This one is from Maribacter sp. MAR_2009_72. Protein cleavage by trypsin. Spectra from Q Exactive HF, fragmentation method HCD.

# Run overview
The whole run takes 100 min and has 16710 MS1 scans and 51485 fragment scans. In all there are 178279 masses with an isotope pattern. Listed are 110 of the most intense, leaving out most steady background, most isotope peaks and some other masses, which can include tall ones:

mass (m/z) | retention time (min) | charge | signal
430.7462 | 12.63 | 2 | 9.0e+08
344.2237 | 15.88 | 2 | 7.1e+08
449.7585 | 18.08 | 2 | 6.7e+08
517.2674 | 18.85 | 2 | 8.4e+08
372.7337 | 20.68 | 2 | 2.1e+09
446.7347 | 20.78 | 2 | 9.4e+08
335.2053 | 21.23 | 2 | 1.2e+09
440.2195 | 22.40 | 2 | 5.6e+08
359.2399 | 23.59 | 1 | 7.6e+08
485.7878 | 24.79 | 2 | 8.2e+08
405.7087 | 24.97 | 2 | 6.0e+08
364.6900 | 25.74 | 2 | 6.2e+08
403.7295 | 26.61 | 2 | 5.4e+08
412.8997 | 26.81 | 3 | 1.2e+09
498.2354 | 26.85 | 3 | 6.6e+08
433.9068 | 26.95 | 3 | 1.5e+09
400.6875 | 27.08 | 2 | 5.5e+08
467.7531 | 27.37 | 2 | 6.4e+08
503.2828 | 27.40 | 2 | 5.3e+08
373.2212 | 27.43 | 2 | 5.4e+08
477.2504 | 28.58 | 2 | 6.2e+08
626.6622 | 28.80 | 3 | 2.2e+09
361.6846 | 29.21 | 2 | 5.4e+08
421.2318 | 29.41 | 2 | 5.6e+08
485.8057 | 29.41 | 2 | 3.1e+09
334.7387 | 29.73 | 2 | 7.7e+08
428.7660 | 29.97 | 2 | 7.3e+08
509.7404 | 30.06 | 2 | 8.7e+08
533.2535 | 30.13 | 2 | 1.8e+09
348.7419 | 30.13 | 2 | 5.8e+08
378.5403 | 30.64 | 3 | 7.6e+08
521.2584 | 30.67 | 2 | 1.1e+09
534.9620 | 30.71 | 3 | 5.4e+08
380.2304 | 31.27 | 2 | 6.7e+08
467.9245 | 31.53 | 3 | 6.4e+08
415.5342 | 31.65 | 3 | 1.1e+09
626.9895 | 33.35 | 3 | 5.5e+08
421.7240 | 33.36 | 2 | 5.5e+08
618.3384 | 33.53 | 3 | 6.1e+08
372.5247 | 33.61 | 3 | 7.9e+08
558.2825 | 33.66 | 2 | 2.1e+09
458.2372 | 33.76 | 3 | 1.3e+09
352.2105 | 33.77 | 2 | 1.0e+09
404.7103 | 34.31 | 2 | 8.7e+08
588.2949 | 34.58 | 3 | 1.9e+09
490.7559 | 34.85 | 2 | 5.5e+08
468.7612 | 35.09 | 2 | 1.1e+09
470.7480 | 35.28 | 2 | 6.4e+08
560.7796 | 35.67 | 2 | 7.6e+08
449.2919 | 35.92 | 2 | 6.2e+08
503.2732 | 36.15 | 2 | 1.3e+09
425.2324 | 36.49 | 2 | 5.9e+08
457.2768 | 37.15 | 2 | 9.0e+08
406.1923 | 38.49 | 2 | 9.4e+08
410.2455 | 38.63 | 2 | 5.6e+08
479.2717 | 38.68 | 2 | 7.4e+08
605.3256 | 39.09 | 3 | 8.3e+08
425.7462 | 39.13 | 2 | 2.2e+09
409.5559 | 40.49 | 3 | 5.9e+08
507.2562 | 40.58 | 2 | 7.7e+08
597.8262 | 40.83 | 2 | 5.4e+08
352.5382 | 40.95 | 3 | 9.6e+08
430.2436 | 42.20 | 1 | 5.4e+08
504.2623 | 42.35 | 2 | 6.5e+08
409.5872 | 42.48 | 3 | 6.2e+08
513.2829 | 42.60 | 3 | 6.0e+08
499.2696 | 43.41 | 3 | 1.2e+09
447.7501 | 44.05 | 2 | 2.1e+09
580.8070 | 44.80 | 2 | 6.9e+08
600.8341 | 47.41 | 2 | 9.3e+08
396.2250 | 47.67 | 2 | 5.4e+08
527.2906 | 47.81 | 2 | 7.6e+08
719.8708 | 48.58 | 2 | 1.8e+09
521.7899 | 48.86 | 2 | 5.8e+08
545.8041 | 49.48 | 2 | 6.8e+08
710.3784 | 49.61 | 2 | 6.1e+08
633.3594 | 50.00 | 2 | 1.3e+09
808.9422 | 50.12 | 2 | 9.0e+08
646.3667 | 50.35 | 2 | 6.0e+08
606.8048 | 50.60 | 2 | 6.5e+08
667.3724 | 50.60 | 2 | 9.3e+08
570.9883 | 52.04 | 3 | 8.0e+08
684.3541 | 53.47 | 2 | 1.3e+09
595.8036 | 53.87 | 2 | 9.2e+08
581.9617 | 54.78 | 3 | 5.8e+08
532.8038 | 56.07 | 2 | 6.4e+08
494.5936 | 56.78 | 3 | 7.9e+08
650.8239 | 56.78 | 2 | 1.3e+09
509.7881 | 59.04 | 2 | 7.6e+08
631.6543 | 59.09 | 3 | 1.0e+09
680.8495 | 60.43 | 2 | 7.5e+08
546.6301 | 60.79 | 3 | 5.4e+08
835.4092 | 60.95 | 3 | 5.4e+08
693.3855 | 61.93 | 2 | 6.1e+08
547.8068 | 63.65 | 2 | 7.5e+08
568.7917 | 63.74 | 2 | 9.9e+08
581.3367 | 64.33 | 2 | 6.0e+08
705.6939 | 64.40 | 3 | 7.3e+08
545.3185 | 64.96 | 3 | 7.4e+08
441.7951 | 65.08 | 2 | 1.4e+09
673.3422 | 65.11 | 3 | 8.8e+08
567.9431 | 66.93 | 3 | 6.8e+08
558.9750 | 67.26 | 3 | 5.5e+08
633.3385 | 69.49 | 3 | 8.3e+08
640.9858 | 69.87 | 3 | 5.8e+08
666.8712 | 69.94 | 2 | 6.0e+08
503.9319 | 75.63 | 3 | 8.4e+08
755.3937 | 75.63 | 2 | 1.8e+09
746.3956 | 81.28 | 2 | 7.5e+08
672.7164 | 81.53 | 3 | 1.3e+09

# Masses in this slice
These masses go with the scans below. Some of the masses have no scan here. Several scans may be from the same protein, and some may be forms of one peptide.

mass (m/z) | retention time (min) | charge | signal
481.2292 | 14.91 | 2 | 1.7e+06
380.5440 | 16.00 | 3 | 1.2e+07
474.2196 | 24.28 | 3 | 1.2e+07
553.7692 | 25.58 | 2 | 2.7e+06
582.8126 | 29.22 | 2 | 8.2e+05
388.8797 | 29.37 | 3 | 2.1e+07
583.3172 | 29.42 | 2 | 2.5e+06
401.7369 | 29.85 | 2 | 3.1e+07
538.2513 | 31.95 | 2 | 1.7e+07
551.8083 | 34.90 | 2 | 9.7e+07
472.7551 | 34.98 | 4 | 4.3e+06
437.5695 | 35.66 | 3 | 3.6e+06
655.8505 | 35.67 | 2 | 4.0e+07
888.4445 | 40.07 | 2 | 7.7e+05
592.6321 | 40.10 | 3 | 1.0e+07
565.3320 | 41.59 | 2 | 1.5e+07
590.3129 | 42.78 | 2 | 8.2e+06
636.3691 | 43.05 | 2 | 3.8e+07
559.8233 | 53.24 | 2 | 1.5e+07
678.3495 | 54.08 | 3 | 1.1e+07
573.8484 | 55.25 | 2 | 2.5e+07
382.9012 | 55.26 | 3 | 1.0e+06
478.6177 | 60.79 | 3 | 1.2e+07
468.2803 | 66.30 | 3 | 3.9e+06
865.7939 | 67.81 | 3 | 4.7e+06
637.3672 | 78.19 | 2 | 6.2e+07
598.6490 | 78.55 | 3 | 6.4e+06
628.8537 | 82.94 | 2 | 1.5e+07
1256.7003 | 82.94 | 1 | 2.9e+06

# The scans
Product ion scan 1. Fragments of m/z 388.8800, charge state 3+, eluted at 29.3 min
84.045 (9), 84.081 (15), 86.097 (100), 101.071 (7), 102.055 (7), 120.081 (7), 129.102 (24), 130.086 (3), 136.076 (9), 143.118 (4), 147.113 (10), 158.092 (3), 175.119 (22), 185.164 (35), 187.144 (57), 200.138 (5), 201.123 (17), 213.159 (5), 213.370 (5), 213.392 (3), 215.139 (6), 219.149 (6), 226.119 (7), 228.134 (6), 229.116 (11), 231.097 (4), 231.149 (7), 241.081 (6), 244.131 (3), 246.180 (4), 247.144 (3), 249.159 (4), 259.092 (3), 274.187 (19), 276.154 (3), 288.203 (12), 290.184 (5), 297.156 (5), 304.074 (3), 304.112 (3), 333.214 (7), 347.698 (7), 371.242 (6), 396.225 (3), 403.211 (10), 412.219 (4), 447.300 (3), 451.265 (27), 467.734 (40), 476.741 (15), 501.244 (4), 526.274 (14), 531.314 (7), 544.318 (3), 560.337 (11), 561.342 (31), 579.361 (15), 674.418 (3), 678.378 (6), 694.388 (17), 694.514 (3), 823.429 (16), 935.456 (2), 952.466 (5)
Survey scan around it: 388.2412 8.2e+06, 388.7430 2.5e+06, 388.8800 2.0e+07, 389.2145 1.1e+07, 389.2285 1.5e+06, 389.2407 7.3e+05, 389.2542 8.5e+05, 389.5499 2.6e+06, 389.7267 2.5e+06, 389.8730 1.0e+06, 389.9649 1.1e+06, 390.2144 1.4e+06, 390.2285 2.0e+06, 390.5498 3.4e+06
Possible peptides:
  LVEEDKYIR, probability 0.99
Marked peaks:
- 175.12: y1
- 288.20: y2
- 451.27: y3
- 579.36: y4
- 290.18: y4 2+
- 694.39: y5
- 347.70: y5 2+
- 823.43: y6
- 412.22: y6 2+
- 952.47: y7
- 476.74: y7 2+
- 526.27: y8 2+
- 213.16: b2
- 158.09: y1-NH3
- 403.21: y6-H2O 2+
- 467.73: y7-H2O 2+
- 185.16: a2
- 201.12: VE-CO internal
- 229.12: VE internal
- 231.10: EE-CO internal
- 241.08: EE-H2O internal
- 244.13: DK internal
- 259.09: EE internal
- 84.05: imm(E-H2O)
- 84.08: imm(K-NH3)
- 86.10: imm(L/I)
- 102.06: imm(E)
- 136.08: imm(Y)

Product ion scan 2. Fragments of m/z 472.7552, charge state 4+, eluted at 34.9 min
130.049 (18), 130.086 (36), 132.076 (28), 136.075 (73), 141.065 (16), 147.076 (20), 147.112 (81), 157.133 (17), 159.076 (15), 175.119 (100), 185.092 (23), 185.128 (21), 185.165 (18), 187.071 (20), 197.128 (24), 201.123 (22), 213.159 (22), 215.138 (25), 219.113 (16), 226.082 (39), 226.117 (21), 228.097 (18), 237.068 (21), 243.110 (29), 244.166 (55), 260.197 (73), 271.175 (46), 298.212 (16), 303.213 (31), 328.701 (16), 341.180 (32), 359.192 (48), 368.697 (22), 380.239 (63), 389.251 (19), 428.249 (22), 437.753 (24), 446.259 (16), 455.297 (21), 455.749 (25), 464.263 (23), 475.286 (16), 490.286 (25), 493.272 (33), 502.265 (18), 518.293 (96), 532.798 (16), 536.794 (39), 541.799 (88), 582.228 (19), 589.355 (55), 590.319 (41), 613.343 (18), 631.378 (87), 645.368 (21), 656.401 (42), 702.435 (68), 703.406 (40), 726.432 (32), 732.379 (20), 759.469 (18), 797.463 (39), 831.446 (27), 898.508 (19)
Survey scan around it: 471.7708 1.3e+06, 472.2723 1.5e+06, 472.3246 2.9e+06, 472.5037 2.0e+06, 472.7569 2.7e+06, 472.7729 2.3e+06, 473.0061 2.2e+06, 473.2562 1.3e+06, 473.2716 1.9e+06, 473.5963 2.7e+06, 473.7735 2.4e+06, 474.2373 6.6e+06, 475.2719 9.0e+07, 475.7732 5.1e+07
Possible peptides:
  ISSAIFADPSTAHINSKK isolated at M+1, probability 0.99
Marked peaks:
- 147.11: y1
- 197.13: y5 3+
- 726.43: y6
- 797.46: y7
- 898.51: y8
- 493.27: y9 2+
- 541.80: y10 2+
- 201.12: b2
- 359.19: b4
- 130.09: y1-NH3
- 532.80: y10-H2O 2+
- 341.18: b4-H2O

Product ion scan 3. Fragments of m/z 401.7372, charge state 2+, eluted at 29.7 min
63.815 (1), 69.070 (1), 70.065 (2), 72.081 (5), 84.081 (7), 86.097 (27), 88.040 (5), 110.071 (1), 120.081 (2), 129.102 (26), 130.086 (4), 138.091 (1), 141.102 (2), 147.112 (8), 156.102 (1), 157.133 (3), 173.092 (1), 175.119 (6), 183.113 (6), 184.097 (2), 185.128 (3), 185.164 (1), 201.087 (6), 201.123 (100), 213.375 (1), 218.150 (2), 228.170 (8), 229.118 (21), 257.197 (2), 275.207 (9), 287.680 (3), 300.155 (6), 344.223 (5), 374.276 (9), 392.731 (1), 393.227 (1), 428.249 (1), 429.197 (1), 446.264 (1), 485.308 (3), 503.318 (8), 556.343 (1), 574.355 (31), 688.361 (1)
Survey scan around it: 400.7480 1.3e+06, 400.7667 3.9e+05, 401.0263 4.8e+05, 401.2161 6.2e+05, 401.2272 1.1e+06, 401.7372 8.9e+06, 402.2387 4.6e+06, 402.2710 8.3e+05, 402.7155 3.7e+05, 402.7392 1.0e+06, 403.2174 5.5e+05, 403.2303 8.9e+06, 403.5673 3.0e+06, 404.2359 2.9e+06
Possible peptides:
  DLADIKK, probability 0.50
  DLAEKVK, probability 0.15
More than one peptide fits the precursor and some of the fragments.
Marked peaks, assuming the first:
- 147.11: y1
- 275.21: y2
- 503.32: y4
- 574.36: y5
- 287.68: y5 2+
- 344.22: y6 2+
- 229.12: b2
- 300.16: b3
- 129.10: y1-H2O
- 130.09: y1-NH3
- 257.20: y2-H2O
- 485.31: y4-H2O
- 556.34: y5-H2O
- 88.04: a1
- 201.12: a2
- 392.73: parent-H2O 2+
- 393.23: parent-NH3 2+
- 157.13: LA-CO internal
- 185.13: LA internal
- 428.25: ADIK internal
- 84.08: imm(K-NH3)
- 86.10: imm(L/I)

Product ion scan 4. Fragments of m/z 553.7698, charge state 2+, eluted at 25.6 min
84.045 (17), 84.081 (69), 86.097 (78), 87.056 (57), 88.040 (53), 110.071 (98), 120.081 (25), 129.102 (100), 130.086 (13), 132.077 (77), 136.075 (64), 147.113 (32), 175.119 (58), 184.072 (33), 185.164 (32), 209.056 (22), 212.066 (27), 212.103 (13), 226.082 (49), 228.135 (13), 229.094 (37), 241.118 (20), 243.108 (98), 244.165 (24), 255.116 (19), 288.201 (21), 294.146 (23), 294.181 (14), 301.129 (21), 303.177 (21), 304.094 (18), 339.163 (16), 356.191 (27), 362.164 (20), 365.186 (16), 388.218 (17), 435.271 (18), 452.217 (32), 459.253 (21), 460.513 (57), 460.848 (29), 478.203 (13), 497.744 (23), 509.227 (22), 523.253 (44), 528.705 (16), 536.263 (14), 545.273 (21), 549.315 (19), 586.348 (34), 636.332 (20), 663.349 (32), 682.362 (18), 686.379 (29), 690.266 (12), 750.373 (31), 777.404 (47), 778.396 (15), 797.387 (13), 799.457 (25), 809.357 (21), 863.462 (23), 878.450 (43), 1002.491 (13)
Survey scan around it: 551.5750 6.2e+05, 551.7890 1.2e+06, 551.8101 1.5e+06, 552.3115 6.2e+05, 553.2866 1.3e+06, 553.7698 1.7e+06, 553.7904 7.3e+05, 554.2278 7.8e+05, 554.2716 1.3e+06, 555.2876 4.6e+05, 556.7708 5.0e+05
Possible peptides:
  NNTNNNFLR, probability 0.99
Marked peaks:
- 175.12: y1
- 288.20: y2
- 435.27: y3
- 549.32: y4
- 663.35: y5
- 777.40: y6
- 878.45: y7
- 229.09: b2
- 212.07: b2-NH3
- 87.06: a1
- 86.10: imm(L/I)
- 120.08: imm(F)

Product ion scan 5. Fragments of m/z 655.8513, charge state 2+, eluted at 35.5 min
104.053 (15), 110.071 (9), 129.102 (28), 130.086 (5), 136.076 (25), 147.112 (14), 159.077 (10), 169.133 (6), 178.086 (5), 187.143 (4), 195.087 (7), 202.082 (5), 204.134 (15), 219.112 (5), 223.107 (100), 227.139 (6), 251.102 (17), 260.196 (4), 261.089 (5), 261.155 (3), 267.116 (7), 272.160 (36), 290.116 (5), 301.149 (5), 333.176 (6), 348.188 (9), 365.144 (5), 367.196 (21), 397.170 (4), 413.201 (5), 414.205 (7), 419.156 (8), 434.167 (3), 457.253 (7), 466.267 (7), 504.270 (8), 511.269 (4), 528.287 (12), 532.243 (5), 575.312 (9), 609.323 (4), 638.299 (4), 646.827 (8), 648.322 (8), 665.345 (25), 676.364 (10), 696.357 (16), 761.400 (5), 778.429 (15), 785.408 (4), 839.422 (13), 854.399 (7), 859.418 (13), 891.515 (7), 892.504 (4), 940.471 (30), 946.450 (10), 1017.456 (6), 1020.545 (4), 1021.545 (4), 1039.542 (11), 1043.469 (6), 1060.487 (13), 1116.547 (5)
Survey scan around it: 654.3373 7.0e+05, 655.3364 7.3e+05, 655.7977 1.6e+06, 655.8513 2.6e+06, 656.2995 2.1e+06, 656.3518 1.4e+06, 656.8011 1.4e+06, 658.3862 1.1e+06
Possible peptides:
  TGLVTYTAGVSNK, probability 0.99
Marked peaks:
- 147.11: y1
- 261.16: y2
- 348.19: y3
- 504.27: y5
- 575.31: y6
- 676.36: y7
- 839.42: y8
- 940.47: y9
- 1039.54: y10
- 159.08: b2
- 272.16: b3
- 129.10: y1-H2O
- 130.09: y1-NH3
- 511.27: y10-H2O 2+
- 301.15: VSN internal
- 136.08: imm(Y)

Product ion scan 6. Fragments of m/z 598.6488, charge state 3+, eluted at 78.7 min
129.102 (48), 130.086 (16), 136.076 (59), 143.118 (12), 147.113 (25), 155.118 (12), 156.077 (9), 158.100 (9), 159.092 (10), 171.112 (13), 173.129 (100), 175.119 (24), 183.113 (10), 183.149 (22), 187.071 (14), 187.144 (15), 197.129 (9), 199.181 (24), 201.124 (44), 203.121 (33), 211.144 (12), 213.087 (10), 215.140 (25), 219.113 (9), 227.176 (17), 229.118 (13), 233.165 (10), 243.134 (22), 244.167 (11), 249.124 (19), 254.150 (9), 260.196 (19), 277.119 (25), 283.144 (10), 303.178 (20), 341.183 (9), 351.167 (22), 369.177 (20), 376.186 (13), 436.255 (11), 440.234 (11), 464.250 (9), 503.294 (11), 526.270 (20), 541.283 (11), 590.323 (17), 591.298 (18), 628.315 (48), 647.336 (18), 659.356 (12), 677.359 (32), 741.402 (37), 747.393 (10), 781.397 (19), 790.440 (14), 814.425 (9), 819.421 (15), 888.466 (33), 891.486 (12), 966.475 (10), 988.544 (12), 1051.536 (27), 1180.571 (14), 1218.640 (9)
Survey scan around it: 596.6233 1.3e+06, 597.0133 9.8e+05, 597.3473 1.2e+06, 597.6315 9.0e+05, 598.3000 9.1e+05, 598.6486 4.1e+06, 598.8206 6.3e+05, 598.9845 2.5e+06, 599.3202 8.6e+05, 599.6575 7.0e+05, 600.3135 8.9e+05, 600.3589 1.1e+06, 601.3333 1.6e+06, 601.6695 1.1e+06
Possible peptides:
  EGLSILEYFISTHGAR isolated at M+1, probability 0.90
Marked peaks:
- 175.12: y1
- 303.18: y3
- 440.23: y4
- 541.28: y5
- 628.32: y6
- 741.40: y7
- 888.47: y8
- 1051.54: y9
- 526.27: y9 2+
- 1180.57: y10
- 647.34: y11 2+
- 747.39: y13 2+
- 187.07: b2
- 369.18: b4-H2O
- 136.08: imm(Y)

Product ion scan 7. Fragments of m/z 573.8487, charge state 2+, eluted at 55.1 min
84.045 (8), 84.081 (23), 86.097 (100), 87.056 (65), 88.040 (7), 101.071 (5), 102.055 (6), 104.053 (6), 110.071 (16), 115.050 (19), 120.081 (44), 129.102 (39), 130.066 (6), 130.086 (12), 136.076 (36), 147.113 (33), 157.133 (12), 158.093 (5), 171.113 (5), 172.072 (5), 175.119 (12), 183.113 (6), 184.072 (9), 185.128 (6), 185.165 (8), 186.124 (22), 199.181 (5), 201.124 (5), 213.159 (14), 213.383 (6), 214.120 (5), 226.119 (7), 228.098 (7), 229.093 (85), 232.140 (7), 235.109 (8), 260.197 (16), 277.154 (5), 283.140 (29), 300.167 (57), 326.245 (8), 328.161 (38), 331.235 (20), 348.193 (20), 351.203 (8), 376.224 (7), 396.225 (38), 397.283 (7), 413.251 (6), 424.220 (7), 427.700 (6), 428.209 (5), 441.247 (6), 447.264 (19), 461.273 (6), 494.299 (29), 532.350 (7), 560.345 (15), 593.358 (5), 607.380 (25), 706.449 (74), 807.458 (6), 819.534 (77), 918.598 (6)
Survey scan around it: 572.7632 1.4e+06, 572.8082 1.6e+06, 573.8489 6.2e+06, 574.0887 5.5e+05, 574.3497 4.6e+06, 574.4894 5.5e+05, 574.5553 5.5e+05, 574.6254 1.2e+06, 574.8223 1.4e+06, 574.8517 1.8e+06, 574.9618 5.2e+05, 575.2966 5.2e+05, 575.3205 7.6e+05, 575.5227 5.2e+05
Possible peptides:
  GGNVIVLYALK, probability 0.99
Marked peaks:
- 147.11: y1
- 260.20: y2
- 331.24: y3
- 494.30: y4
- 607.38: y5
- 706.45: y6
- 819.53: y7
- 918.60: y8
- 115.05: b2
- 229.09: b3
- 328.16: b4
- 441.25: b5
- 129.10: y1-H2O
- 130.09: y1-NH3
- 424.22: b5-NH3
- 87.06: a2
- 300.17: a4
- 413.25: a5
- 157.13: AL-CO internal
- 172.07: GN internal
- 185.13: AL internal
- 185.17: VI-CO internal
- 186.12: NV-CO internal
- 213.16: VI internal
- 214.12: NV internal
- 235.11: YA internal
- 277.15: LY internal
- 326.25: IVL internal
- 348.19: LYA internal
- 376.22: VLY internal
- 447.26: VLYA internal
- 461.27: LYAL internal
- 84.08: imm(K-NH3)
- 86.10: imm(L/I)
- 136.08: imm(Y)

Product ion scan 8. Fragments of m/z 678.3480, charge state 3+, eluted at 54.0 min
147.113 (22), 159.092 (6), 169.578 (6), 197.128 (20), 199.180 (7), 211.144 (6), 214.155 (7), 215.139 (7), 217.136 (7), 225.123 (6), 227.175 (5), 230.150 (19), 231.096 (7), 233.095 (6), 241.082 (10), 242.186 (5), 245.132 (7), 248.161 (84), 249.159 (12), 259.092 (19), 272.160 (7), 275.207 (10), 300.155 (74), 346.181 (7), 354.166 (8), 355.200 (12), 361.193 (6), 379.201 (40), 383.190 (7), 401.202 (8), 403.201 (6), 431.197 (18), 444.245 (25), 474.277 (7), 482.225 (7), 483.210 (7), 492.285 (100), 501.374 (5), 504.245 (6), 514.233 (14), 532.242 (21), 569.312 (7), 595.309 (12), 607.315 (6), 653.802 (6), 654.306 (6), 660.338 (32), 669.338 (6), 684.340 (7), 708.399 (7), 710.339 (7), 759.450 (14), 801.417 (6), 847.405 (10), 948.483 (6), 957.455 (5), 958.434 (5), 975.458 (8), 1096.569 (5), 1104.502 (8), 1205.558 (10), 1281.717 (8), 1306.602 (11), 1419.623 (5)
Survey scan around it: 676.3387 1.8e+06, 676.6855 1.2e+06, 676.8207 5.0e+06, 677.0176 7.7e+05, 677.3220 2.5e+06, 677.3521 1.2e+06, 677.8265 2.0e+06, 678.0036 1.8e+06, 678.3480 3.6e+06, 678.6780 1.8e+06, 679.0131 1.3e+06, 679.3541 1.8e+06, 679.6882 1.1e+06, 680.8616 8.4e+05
Possible peptides:
  IYSDHAIDDEEMILIKK, probability 0.50
Marked peaks:
- 147.11: y1
- 275.21: y2
- 501.37: y4
- 346.18: b3-H2O
- 249.16: a2

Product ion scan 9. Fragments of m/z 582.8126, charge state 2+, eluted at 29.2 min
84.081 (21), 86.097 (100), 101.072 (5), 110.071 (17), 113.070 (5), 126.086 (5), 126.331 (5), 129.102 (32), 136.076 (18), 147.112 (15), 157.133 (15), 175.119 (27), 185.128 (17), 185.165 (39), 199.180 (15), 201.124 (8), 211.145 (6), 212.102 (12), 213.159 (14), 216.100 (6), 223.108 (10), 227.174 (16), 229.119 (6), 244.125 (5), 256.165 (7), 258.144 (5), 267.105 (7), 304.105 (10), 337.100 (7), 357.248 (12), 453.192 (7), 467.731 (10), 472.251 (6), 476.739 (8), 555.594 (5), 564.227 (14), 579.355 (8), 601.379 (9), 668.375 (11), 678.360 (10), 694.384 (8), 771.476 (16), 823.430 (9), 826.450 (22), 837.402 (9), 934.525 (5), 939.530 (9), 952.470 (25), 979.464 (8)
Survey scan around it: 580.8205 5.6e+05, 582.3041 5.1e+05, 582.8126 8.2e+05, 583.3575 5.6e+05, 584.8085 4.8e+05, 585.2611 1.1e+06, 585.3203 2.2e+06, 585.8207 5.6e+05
The same neutral mass as scan 1, at another charge and at about the same time. The peaks in common include scan 1's b2, y1, y4, y5, y6, y7 and y7 2+.
Possible peptides:
  LVEEDKYIR, probability 0.90
Marked peaks:
- 175.12: y1
- 579.36: y4
- 694.38: y5
- 823.43: y6
- 952.47: y7
- 476.74: y7 2+
- 213.16: b2
- 467.73: y7-H2O 2+
- 185.17: a2
- 84.08: imm(K-NH3)
- 86.10: imm(L/I)
- 136.08: imm(Y)

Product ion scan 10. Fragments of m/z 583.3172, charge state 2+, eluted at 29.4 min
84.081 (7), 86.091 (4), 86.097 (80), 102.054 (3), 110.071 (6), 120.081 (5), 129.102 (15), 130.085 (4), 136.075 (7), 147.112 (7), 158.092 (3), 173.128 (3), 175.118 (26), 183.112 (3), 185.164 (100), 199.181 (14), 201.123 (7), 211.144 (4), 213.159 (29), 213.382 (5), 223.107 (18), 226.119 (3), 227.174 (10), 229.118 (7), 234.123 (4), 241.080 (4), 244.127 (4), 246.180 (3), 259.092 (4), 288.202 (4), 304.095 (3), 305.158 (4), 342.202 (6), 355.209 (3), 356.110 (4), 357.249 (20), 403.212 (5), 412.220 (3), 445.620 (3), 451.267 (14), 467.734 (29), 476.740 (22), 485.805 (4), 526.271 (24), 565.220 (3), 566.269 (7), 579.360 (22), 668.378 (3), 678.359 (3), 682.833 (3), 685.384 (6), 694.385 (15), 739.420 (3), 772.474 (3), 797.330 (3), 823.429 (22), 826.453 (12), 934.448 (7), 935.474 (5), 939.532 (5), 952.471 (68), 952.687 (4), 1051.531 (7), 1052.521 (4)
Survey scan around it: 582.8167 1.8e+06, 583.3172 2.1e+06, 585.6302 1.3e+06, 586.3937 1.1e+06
Possible peptides:
  LVEEDKYIR isolated at M+1, probability 0.99
Marked peaks:
- 175.12: y1
- 288.20: y2
- 451.27: y3
- 579.36: y4
- 694.39: y5
- 823.43: y6
- 412.22: y6 2+
- 952.47: y7
- 476.74: y7 2+
- 1051.53: y8
- 526.27: y8 2+
- 213.16: b2
- 342.20: b3
- 158.09: y1-NH3
- 403.21: y6-H2O 2+
- 467.73: y7-H2O 2+
- 185.16: a2
- 201.12: VE-CO internal
- 229.12: VE internal
- 241.08: EE-H2O internal
- 244.13: DK internal
- 259.09: EE internal
- 84.08: imm(K-NH3)
- 86.10: imm(L/I)
- 102.05: imm(E)
- 136.08: imm(Y)

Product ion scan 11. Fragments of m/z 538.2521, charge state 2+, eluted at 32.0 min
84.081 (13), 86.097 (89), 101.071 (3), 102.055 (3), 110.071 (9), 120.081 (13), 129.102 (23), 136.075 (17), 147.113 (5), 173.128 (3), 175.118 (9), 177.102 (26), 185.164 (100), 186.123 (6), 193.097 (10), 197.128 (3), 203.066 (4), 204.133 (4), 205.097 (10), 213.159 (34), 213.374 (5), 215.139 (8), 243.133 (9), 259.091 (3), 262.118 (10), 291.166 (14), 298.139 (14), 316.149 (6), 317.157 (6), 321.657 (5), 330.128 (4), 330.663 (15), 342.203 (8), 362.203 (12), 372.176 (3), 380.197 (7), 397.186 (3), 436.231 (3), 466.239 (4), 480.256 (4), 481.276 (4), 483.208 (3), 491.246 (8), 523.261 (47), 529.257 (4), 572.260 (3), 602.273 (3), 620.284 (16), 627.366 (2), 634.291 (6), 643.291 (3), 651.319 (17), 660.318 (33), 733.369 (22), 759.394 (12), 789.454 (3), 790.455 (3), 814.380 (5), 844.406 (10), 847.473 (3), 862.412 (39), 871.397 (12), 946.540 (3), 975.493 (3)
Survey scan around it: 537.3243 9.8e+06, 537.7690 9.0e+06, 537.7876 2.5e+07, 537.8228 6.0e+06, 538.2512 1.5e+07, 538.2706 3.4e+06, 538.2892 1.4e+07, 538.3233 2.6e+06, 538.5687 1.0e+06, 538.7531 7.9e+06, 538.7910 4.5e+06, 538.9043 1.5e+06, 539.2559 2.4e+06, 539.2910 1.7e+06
Possible peptides:
  GFGYQGGAYR, probability 0.99
Marked peaks:
- 175.12: y1
- 466.24: y4
- 523.26: y5
- 651.32: y6
- 814.38: y7
- 871.40: y8
- 205.10: b2
- 262.12: b3
- 634.29: y6-NH3
- 177.10: a2
- 101.07: imm(Q)
- 120.08: imm(F)
- 136.08: imm(Y)
Likely co-fragmented peptide: VIEIEEASGK, charge 2, m/z 537.79; its peaks: y1 147.11, y2 204.13, b2 213.16, y3 291.17, b3 342.20, y4 362.20, y5 491.25, y6 620.28, y7 733.37, y8 862.41, y9 975.49

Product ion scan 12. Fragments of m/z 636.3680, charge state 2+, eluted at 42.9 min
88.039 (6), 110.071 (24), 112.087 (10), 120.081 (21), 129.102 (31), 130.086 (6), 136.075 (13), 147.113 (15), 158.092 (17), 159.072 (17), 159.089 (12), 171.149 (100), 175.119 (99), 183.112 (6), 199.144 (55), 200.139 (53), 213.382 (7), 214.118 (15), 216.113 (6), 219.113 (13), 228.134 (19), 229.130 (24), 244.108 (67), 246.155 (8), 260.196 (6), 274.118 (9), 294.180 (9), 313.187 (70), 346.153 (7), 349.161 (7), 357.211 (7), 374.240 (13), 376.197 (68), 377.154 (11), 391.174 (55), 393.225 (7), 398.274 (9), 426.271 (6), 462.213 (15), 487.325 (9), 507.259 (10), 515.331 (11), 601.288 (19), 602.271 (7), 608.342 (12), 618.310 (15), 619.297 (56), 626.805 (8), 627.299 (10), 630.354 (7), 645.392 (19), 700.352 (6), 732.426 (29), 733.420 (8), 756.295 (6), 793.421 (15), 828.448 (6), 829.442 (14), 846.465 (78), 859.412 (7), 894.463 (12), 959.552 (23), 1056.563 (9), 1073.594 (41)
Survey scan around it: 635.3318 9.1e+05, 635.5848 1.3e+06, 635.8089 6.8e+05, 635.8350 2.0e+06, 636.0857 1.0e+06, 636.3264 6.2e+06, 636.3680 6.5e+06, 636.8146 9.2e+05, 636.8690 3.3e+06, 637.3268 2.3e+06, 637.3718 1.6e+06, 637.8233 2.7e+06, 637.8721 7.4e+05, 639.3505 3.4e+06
Possible peptides:
  VVNINSGTLNLK, probability 0.99
Marked peaks:
- 147.11: y1
- 260.20: y2
- 374.24: y3
- 487.33: y4
- 645.39: y6
- 732.43: y7
- 846.47: y8
- 959.55: y9
- 1073.59: y10
- 199.14: b2
- 313.19: b3
- 426.27: b4
- 129.10: y1-H2O
- 130.09: y1-NH3
- 357.21: y3-NH3
- 829.44: y8-NH3
- 1056.56: y10-NH3
- 171.15: a2
- 398.27: a4

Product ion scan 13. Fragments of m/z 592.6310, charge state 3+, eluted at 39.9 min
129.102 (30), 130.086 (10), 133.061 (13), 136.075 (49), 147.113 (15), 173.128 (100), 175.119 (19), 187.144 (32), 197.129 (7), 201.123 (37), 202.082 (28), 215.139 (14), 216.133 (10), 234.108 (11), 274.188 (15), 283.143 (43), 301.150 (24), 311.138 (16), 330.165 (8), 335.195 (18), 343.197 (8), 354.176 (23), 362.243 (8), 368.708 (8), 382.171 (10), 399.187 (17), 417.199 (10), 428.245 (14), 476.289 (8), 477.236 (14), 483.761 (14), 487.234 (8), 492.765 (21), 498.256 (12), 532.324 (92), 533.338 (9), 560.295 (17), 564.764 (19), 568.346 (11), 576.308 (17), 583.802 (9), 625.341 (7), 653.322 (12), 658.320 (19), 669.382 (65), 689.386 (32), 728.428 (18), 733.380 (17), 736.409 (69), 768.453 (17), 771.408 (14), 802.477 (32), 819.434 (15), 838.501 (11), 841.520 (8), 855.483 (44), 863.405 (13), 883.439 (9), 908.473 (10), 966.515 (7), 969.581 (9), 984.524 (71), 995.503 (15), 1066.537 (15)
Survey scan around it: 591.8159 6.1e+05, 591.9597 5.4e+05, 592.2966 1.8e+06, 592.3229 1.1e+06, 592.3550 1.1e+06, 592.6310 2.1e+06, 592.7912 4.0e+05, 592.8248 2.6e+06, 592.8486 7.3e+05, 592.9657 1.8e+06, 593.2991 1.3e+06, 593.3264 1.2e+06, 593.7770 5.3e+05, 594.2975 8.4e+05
Possible peptides:
  FYANTLASHIANSNPR, probability 0.99
Marked peaks:
- 175.12: y1
- 658.32: y6
- 771.41: y7
- 908.47: y8
- 995.50: y9
- 498.26: y9 2+
- 1066.54: y10
- 733.38: y14 2+
- 311.14: b2
- 382.17: b3
- 283.14: a2
- 354.18: a3
- 136.08: imm(Y)

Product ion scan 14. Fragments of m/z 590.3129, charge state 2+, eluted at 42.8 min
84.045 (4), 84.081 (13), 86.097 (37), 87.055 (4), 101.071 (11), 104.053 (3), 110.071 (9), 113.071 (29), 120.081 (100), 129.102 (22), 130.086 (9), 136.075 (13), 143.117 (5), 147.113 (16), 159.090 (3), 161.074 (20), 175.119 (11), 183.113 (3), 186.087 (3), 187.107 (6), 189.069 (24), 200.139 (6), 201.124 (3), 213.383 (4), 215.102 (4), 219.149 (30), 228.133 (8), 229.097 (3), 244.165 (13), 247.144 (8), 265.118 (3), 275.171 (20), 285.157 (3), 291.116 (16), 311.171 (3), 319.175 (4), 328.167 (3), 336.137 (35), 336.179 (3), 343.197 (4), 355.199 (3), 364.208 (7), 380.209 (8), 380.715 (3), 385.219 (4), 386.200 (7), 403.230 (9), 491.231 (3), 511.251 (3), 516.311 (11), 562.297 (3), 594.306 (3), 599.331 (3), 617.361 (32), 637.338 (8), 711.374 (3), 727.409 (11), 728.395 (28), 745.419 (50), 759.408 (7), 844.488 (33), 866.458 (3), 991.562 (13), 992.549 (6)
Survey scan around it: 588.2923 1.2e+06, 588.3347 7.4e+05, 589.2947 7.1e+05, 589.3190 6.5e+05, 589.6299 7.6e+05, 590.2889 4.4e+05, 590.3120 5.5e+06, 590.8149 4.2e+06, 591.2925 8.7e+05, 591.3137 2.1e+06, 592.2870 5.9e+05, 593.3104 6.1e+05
Possible peptides:
  GMFVQTLQGAK, probability 0.99
Marked peaks:
- 147.11: y1
- 275.17: y3
- 403.23: y4
- 516.31: y5
- 617.36: y6
- 745.42: y7
- 844.49: y8
- 991.56: y9
- 189.07: b2
- 336.14: b3
- 129.10: y1-H2O
- 130.09: y1-NH3
- 200.14: y2-H2O
- 201.12: y2-NH3
- 385.22: y4-H2O
- 386.20: y4-NH3
- 727.41: y7-H2O
- 728.40: y7-NH3
- 364.21: y7-H2O 2+
- 161.07: a2
- 186.09: QG internal
- 219.15: FV-CO internal
- 228.13: VQ internal
- 247.14: FV internal
- 343.20: QTL internal
- 84.05: imm(Q-NH3)
- 84.08: imm(K-NH3)
- 86.10: imm(L/I)
- 101.07: imm(Q)
- 104.05: imm(M)
- 120.08: imm(F)

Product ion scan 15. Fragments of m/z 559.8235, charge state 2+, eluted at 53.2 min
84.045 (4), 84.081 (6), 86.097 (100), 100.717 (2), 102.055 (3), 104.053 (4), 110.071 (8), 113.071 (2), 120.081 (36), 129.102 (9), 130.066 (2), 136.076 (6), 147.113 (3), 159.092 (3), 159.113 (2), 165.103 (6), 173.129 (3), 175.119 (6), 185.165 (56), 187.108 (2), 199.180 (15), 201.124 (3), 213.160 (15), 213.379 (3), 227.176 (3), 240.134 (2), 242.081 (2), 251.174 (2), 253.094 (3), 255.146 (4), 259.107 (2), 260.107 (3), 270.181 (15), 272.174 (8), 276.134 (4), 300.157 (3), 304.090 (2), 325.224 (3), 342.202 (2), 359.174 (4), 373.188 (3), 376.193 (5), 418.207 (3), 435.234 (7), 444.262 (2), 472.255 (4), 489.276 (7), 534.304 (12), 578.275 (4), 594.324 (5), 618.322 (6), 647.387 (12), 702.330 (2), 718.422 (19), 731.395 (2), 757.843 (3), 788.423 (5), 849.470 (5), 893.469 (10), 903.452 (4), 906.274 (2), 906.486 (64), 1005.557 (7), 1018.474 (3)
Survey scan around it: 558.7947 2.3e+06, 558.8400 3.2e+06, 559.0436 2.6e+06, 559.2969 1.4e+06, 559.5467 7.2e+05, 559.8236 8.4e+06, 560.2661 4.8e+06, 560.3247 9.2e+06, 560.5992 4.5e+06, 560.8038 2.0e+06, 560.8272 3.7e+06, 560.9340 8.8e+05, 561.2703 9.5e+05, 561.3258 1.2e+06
Possible peptides:
  IVGMALVYPR, probability 0.99
Marked peaks:
- 175.12: y1
- 272.17: y2
- 435.23: y3
- 534.30: y4
- 647.39: y5
- 718.42: y6
- 849.47: y7
- 906.49: y8
- 1005.56: y9
- 213.16: b2
- 270.18: b3
- 472.26: b5
- 255.15: y2-NH3
- 418.21: y3-NH3
- 185.17: a2
- 444.26: a5
- 260.11: GMA internal
- 359.17: VGMA internal
- 373.19: GMAL internal
- 86.10: imm(L/I)
- 104.05: imm(M)
- 136.08: imm(Y)

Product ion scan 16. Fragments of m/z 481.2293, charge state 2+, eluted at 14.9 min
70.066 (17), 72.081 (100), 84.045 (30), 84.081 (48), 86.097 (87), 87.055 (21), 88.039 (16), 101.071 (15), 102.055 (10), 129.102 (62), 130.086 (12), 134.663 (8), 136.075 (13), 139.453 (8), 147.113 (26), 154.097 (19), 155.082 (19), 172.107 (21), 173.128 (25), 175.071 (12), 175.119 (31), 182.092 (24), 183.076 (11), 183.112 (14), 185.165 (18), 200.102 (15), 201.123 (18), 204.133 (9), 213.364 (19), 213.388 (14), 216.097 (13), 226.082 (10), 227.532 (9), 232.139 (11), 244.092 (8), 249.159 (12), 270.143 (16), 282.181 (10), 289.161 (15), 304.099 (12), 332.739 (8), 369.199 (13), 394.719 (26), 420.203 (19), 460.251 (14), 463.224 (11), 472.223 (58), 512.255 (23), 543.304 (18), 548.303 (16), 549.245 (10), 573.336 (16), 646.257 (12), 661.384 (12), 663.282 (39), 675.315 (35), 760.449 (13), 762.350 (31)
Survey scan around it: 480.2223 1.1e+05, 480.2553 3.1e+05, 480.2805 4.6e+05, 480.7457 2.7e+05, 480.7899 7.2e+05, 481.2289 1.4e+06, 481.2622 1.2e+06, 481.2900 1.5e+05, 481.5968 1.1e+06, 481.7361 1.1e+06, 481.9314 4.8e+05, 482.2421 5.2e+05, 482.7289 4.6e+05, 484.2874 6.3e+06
Possible peptides:
  QAVNEMNR, probability 0.99
Marked peaks:
- 175.12: y1
- 289.16: y2
- 420.20: y3
- 549.25: y4
- 663.28: y5
- 762.35: y6
- 200.10: b2
- 646.26: y5-NH3
- 182.09: b2-H2O
- 183.08: b2-NH3
- 101.07: a1
- 172.11: a2
- 472.22: parent-H2O 2+
- 72.08: imm(V)
- 84.05: imm(E-H2O)
- 87.06: imm(N)
- 102.06: imm(E)

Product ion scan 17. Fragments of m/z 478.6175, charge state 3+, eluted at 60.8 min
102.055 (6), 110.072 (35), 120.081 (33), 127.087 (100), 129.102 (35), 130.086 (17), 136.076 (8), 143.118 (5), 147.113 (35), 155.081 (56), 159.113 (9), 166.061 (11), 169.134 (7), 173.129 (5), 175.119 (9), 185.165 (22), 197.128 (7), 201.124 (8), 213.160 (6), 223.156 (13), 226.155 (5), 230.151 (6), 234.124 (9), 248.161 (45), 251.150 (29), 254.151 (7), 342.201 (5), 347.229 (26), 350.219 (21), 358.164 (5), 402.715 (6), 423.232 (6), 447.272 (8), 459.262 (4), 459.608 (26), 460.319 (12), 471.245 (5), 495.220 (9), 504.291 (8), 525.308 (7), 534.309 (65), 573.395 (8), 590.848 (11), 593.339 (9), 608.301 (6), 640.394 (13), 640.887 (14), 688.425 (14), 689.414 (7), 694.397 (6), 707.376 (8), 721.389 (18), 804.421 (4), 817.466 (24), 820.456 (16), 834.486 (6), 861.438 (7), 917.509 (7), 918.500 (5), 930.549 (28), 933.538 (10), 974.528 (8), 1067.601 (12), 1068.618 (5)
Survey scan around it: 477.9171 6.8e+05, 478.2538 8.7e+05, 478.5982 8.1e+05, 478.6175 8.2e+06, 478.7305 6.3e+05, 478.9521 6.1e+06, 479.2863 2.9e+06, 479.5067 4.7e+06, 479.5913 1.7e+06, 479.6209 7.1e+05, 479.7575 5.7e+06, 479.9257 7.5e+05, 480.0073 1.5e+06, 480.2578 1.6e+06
Possible peptides:
  GPVIHLEDLIVTK, probability 0.99
Marked peaks:
- 147.11: y1
- 248.16: y2
- 347.23: y3
- 460.32: y4
- 573.40: y5
- 688.43: y6
- 817.47: y7
- 930.55: y8
- 1067.60: y9
- 534.31: y9 2+
- 590.85: y10 2+
- 459.61: y12 3+
- 155.08: b2
- 254.15: b3
- 504.29: b5
- 861.44: b8
- 974.53: b9
- 129.10: y1-H2O
- 130.09: y1-NH3
- 230.15: y2-H2O
- 525.31: y9-H2O 2+
- 127.09: a2
- 226.16: a3
- 169.13: PV-CO internal
- 173.13: VT-CO internal
- 185.17: VI-CO internal
- 197.13: PV internal
- 201.12: VT internal
- 213.16: VI internal
- 223.16: IH-CO internal
- 251.15: IH internal
- 342.20: DLI internal
- 350.22: VIH internal
- 358.16: LED internal
- 447.27: PVIH internal
- 471.25: LEDL internal
- 495.22: HLED internal
- 102.06: imm(E)
- 110.07: imm(H)

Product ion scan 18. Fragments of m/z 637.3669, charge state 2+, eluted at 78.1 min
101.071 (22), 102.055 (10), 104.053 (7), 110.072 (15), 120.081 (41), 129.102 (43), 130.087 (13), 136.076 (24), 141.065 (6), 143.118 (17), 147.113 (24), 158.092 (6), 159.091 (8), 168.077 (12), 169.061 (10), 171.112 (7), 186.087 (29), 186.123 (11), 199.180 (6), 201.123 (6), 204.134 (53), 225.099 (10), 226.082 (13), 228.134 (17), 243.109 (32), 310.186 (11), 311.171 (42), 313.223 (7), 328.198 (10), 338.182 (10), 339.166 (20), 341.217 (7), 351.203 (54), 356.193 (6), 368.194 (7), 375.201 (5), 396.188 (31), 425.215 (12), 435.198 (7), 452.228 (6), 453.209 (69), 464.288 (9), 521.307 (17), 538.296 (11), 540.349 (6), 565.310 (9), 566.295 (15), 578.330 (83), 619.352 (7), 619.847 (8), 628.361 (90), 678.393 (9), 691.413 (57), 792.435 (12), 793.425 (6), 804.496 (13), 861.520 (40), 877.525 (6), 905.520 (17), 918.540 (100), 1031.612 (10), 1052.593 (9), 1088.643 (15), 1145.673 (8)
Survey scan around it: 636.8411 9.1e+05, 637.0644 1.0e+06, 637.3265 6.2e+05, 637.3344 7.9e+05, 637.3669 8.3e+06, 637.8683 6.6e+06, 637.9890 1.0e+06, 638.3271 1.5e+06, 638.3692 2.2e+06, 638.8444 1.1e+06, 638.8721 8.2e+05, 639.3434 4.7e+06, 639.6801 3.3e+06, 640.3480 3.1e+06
Possible peptides:
  QGGLGGLLGGLFGK, probability 0.99
Marked peaks:
- 147.11: y1
- 204.13: y2
- 351.20: y3
- 464.29: y4
- 521.31: y5
- 578.33: y6
- 691.41: y7
- 804.50: y8
- 861.52: y9
- 918.54: y10
- 1088.64: y12
- 1145.67: y13
- 186.09: b2
- 243.11: b3
- 356.19: b4
- 129.10: y1-H2O
- 130.09: y1-NH3
- 186.12: y2-H2O
- 168.08: b2-H2O
- 169.06: b2-NH3
- 225.10: b3-H2O
- 226.08: b3-NH3
- 338.18: b4-H2O
- 339.17: b4-NH3
- 396.19: b5-NH3
- 452.23: b6-H2O
- 453.21: b6-NH3
- 565.31: b7-H2O
- 566.30: b7-NH3
- 678.39: b8-H2O
- 792.44: b10-H2O
- 793.43: b10-NH3
- 905.52: b11-H2O
- 1052.59: b12-H2O
- 101.07: a1
- 158.09: a2
- 328.20: a4
- 628.36: parent-H2O 2+
- 143.12: GL-CO internal
- 171.11: GL internal
- 228.13: GGL internal
- 341.22: LGGL internal
- 375.20: GGLF internal
- 120.08: imm(F)

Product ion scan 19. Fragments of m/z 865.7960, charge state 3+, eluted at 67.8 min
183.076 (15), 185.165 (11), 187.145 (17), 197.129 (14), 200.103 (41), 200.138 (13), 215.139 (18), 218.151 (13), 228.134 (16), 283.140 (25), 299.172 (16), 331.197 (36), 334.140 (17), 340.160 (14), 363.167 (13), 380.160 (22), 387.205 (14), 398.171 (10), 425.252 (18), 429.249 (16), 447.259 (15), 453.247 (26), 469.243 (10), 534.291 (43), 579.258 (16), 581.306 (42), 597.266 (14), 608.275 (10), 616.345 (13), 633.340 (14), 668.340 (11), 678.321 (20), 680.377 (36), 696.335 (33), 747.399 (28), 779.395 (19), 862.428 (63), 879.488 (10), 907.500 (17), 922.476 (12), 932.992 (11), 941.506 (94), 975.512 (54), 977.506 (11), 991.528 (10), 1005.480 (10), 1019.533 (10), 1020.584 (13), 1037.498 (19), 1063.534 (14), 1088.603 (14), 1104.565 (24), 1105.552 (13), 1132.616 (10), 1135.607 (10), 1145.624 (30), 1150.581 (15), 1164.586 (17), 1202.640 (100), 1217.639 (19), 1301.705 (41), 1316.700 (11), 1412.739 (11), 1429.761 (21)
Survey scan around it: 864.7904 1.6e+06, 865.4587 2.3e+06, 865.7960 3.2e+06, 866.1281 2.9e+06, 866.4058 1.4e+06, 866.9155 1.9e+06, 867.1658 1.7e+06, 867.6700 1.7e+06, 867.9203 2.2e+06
Possible peptides:
  IVEQYKEDVIVLTGNLYGEVPSK isolated at M+2, probability 0.80
  VVEQYKEDIIVLTGNLYGEVPSK isolated at M+2, probability 0.10
More than one peptide fits the precursor and some of the fragments.
Marked peaks, assuming the first:
- 331.20: y3
- 779.40: y7
- 1063.53: y10
- 1164.59: y11
- 1005.48: b8
- 1104.57: b9
- 1217.64: b10
- 1316.70: b11
- 1412.74: b12-NH3
- 185.17: a2

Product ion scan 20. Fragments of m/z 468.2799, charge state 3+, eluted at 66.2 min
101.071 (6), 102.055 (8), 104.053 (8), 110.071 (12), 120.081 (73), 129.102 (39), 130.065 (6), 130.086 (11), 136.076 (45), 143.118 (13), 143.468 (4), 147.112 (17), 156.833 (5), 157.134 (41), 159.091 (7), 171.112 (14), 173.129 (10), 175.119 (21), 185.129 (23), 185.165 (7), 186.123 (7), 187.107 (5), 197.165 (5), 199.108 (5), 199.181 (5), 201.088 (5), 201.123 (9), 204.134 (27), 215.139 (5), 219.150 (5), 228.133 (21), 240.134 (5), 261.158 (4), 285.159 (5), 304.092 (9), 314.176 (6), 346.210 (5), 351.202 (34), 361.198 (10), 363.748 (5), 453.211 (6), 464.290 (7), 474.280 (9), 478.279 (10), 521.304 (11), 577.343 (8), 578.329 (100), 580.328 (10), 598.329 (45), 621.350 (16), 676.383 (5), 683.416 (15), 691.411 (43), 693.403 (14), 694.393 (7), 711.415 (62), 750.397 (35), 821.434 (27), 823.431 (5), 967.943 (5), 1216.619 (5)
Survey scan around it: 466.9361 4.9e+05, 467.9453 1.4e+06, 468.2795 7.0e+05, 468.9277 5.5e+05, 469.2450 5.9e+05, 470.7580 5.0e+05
Possible peptides:
  KQGGLGGLLGGLFGK isolated at M+1, probability 0.99
Marked peaks:
- 147.11: y1
- 204.13: y2
- 351.20: y3
- 464.29: y4
- 521.30: y5
- 261.16: y5 2+
- 578.33: y6
- 691.41: y7
- 346.21: y7 2+
- 598.33: b7
- 711.42: b8
- 129.10: y1-H2O
- 130.09: y1-NH3
- 186.12: y2-H2O
- 187.11: y2-NH3
- 240.13: b2-NH3
- 120.08: b2-H2O 2+
- 693.40: b8-H2O
- 694.39: b8-NH3
- 683.42: a8
- 143.12: GL-CO internal
- 171.11: GL internal
- 228.13: GGL internal
- 101.07: imm(Q)

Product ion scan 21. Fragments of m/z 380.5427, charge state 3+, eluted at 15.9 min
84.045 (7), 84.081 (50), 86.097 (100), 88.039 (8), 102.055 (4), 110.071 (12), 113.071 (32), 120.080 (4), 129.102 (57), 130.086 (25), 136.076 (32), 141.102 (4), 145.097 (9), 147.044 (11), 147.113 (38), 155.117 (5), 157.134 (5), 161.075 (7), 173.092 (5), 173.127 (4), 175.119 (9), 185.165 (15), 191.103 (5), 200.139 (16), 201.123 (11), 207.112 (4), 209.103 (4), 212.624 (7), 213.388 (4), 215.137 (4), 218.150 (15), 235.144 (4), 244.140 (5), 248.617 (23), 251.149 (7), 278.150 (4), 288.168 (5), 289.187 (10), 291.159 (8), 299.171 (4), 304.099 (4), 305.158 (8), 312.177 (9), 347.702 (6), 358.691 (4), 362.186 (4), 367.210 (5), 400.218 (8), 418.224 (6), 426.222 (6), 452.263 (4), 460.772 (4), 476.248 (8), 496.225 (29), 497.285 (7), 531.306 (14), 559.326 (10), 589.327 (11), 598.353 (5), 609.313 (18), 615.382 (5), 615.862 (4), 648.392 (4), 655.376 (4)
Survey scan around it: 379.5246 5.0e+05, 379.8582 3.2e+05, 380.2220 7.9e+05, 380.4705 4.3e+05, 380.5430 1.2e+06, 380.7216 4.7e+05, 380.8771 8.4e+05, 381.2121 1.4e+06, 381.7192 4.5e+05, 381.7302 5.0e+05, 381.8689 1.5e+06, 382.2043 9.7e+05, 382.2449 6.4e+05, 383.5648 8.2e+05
Possible peptides:
  SRHDIIEAAK, probability 0.65
  SRHDLIEAAK, probability 0.30
Leucine and isoleucine cannot be told apart here.
Marked peaks, assuming the first:
- 147.11: y1
- 218.15: y2
- 289.19: y3
- 145.10: y3 2+
- 244.14: b2
- 191.10: b3 2+
- 496.23: b4
- 248.62: b4 2+
- 609.31: b5
- 305.16: b5 2+
- 426.22: b7 2+
- 129.10: y1-H2O
- 130.09: y1-NH3
- 200.14: y2-H2O
- 201.12: y2-NH3
- 400.22: y4-H2O
- 84.05: imm(E-H2O)
- 84.08: imm(K-NH3)
- 86.10: imm(L/I)
- 88.04: imm(D)
- 102.06: imm(E)
- 110.07: imm(H)

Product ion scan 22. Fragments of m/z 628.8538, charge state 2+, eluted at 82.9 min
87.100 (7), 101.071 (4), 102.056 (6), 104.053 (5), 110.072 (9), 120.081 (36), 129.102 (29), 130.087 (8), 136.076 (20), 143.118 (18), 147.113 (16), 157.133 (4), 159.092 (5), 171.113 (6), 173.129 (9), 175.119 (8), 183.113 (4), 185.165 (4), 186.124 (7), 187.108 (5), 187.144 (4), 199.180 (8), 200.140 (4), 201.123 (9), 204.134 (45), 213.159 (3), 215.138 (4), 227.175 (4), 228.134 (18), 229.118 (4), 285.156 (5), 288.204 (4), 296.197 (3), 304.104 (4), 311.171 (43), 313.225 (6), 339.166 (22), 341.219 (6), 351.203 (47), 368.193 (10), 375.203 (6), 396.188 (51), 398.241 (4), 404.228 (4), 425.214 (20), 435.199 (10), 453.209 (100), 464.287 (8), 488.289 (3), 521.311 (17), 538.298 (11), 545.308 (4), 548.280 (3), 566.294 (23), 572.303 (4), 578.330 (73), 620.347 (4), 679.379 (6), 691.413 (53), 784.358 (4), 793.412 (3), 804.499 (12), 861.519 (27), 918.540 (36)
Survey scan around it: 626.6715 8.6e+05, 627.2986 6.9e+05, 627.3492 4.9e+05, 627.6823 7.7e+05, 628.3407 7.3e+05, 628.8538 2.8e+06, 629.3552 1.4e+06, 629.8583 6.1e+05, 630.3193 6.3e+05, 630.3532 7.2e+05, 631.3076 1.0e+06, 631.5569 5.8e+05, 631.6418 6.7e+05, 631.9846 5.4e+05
Compared with scan 18, this peptide measures about 17.03 Da lighter. The peaks in common include that scan's y3, y4, y5, y6, y7, y8, y9 and y10. Shifted by that mass: scan 18's b4 to 339.17.
Possible peptides:
  [Gln->pyro-Glu]-QGGLGGLLGGLFGK, probability 0.99
Marked peaks:
- 147.11: y1
- 204.13: y2
- 351.20: y3
- 464.29: y4
- 521.31: y5
- 578.33: y6
- 691.41: y7
- 804.50: y8
- 861.52: y9
- 918.54: y10
- 339.17: b4
- 396.19: b5
- 453.21: b6
- 566.29: b7
- 679.38: b8
- 129.10: y1-H2O
- 130.09: y1-NH3
- 186.12: y2-H2O
- 187.11: y2-NH3
- 435.20: b6-H2O
- 548.28: b7-H2O
- 311.17: a4
- 368.19: a5
- 425.21: a6
- 538.30: a7
- 143.12: GL-CO internal
- 171.11: GL internal
- 199.18: LL-CO internal
- 227.18: LL internal
- 228.13: GGL internal
- 285.16: GGLG internal
- 341.22: LGGL internal
- 375.20: GGLF internal
- 101.07: imm(Q)
- 120.08: imm(F)

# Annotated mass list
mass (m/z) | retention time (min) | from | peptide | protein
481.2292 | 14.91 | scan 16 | QAVNEMNR | -
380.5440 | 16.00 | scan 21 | SRHDIIEAAK (I or L uncertain) | Glutamate carboxypeptidase (A0ABY0UQ85)
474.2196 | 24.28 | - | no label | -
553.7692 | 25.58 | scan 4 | NNTNNNFLR | -
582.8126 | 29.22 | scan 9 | LVEEDKYIR | -
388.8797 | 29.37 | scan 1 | LVEEDKYIR | -
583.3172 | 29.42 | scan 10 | LVEEDKYIR isolated at M+1 | -
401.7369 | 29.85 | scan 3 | DLADIKK (uncertain) | -
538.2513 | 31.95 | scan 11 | GFGYQGGAYR | -
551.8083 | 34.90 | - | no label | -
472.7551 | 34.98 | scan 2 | ISSAIFADPSTAHINSKK isolated at M+1 | -
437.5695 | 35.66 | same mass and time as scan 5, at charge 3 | TGLVTYTAGVSNK | -
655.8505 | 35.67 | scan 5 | TGLVTYTAGVSNK | -
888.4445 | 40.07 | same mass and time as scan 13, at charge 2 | FYANTLASHIANSNPR | -
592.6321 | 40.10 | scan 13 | FYANTLASHIANSNPR | -
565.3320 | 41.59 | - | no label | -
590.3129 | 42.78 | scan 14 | GMFVQTLQGAK | -
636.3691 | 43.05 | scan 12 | VVNINSGTLNLK | Glutamate carboxypeptidase (A0ABY0UQ85)
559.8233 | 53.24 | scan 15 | IVGMALVYPR | Acetyltransferase (GNAT) family protein (A0ABY0UV65)
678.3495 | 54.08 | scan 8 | IYSDHAIDDEEMILIKK (only a guess) | -
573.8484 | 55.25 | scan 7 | GGNVIVLYALK | Glutamate carboxypeptidase (A0ABY0UQ85)
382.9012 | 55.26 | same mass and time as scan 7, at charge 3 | GGNVIVLYALK | Glutamate carboxypeptidase (A0ABY0UQ85)
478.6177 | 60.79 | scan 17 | GPVIHLEDLIVTK | Acetyltransferase (GNAT) family protein (A0ABY0UV65)
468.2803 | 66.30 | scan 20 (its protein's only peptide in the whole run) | KQGGLGGLLGGLFGK isolated at M+1 | DUF937 domain-containing protein (A0A1H4RPG7) (rests on one peptide)
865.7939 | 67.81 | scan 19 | IVEQYKEDVIVLTGNLYGEVPSK isolated at M+2 (uncertain) | -
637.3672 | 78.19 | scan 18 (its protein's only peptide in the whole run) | QGGLGGLLGGLFGK | DUF937 domain-containing protein (A0A1H4RPG7) (rests on one peptide)
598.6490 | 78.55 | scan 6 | EGLSILEYFISTHGAR isolated at M+1 | rpoC
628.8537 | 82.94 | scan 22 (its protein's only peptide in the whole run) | [Gln->pyro-Glu]-QGGLGGLLGGLFGK | DUF937 domain-containing protein (A0A1H4RPG7) (rests on one peptide)
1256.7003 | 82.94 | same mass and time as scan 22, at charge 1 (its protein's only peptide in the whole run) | [Gln->pyro-Glu]-QGGLGGLLGGLFGK | DUF937 domain-containing protein (A0A1H4RPG7) (rests on one peptide)

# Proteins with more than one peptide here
- Scans 7, 12 and 21: 3 peptides of Glutamate carboxypeptidase (SAMN05192545_2597, A0ABY0UQ85, Maribacter dokdonensis). These scans cover residues 48-59, 143-153 and 184-193 of its 431 residues.
- Scans 15 and 17: 2 peptides of Acetyltransferase (GNAT) family protein (SAMN05192545_3053, A0ABY0UV65, Maribacter dokdonensis). These scans cover residues 62-71 and 77-89 of its 160 residues.
- Scans 18, 20 and 22: 2 peptides of DUF937 domain-containing protein (SAMN05192540_2924, A0A1H4RPG7, Maribacter dokdonensis). These scans cover residues 196-210 of its 210 residues.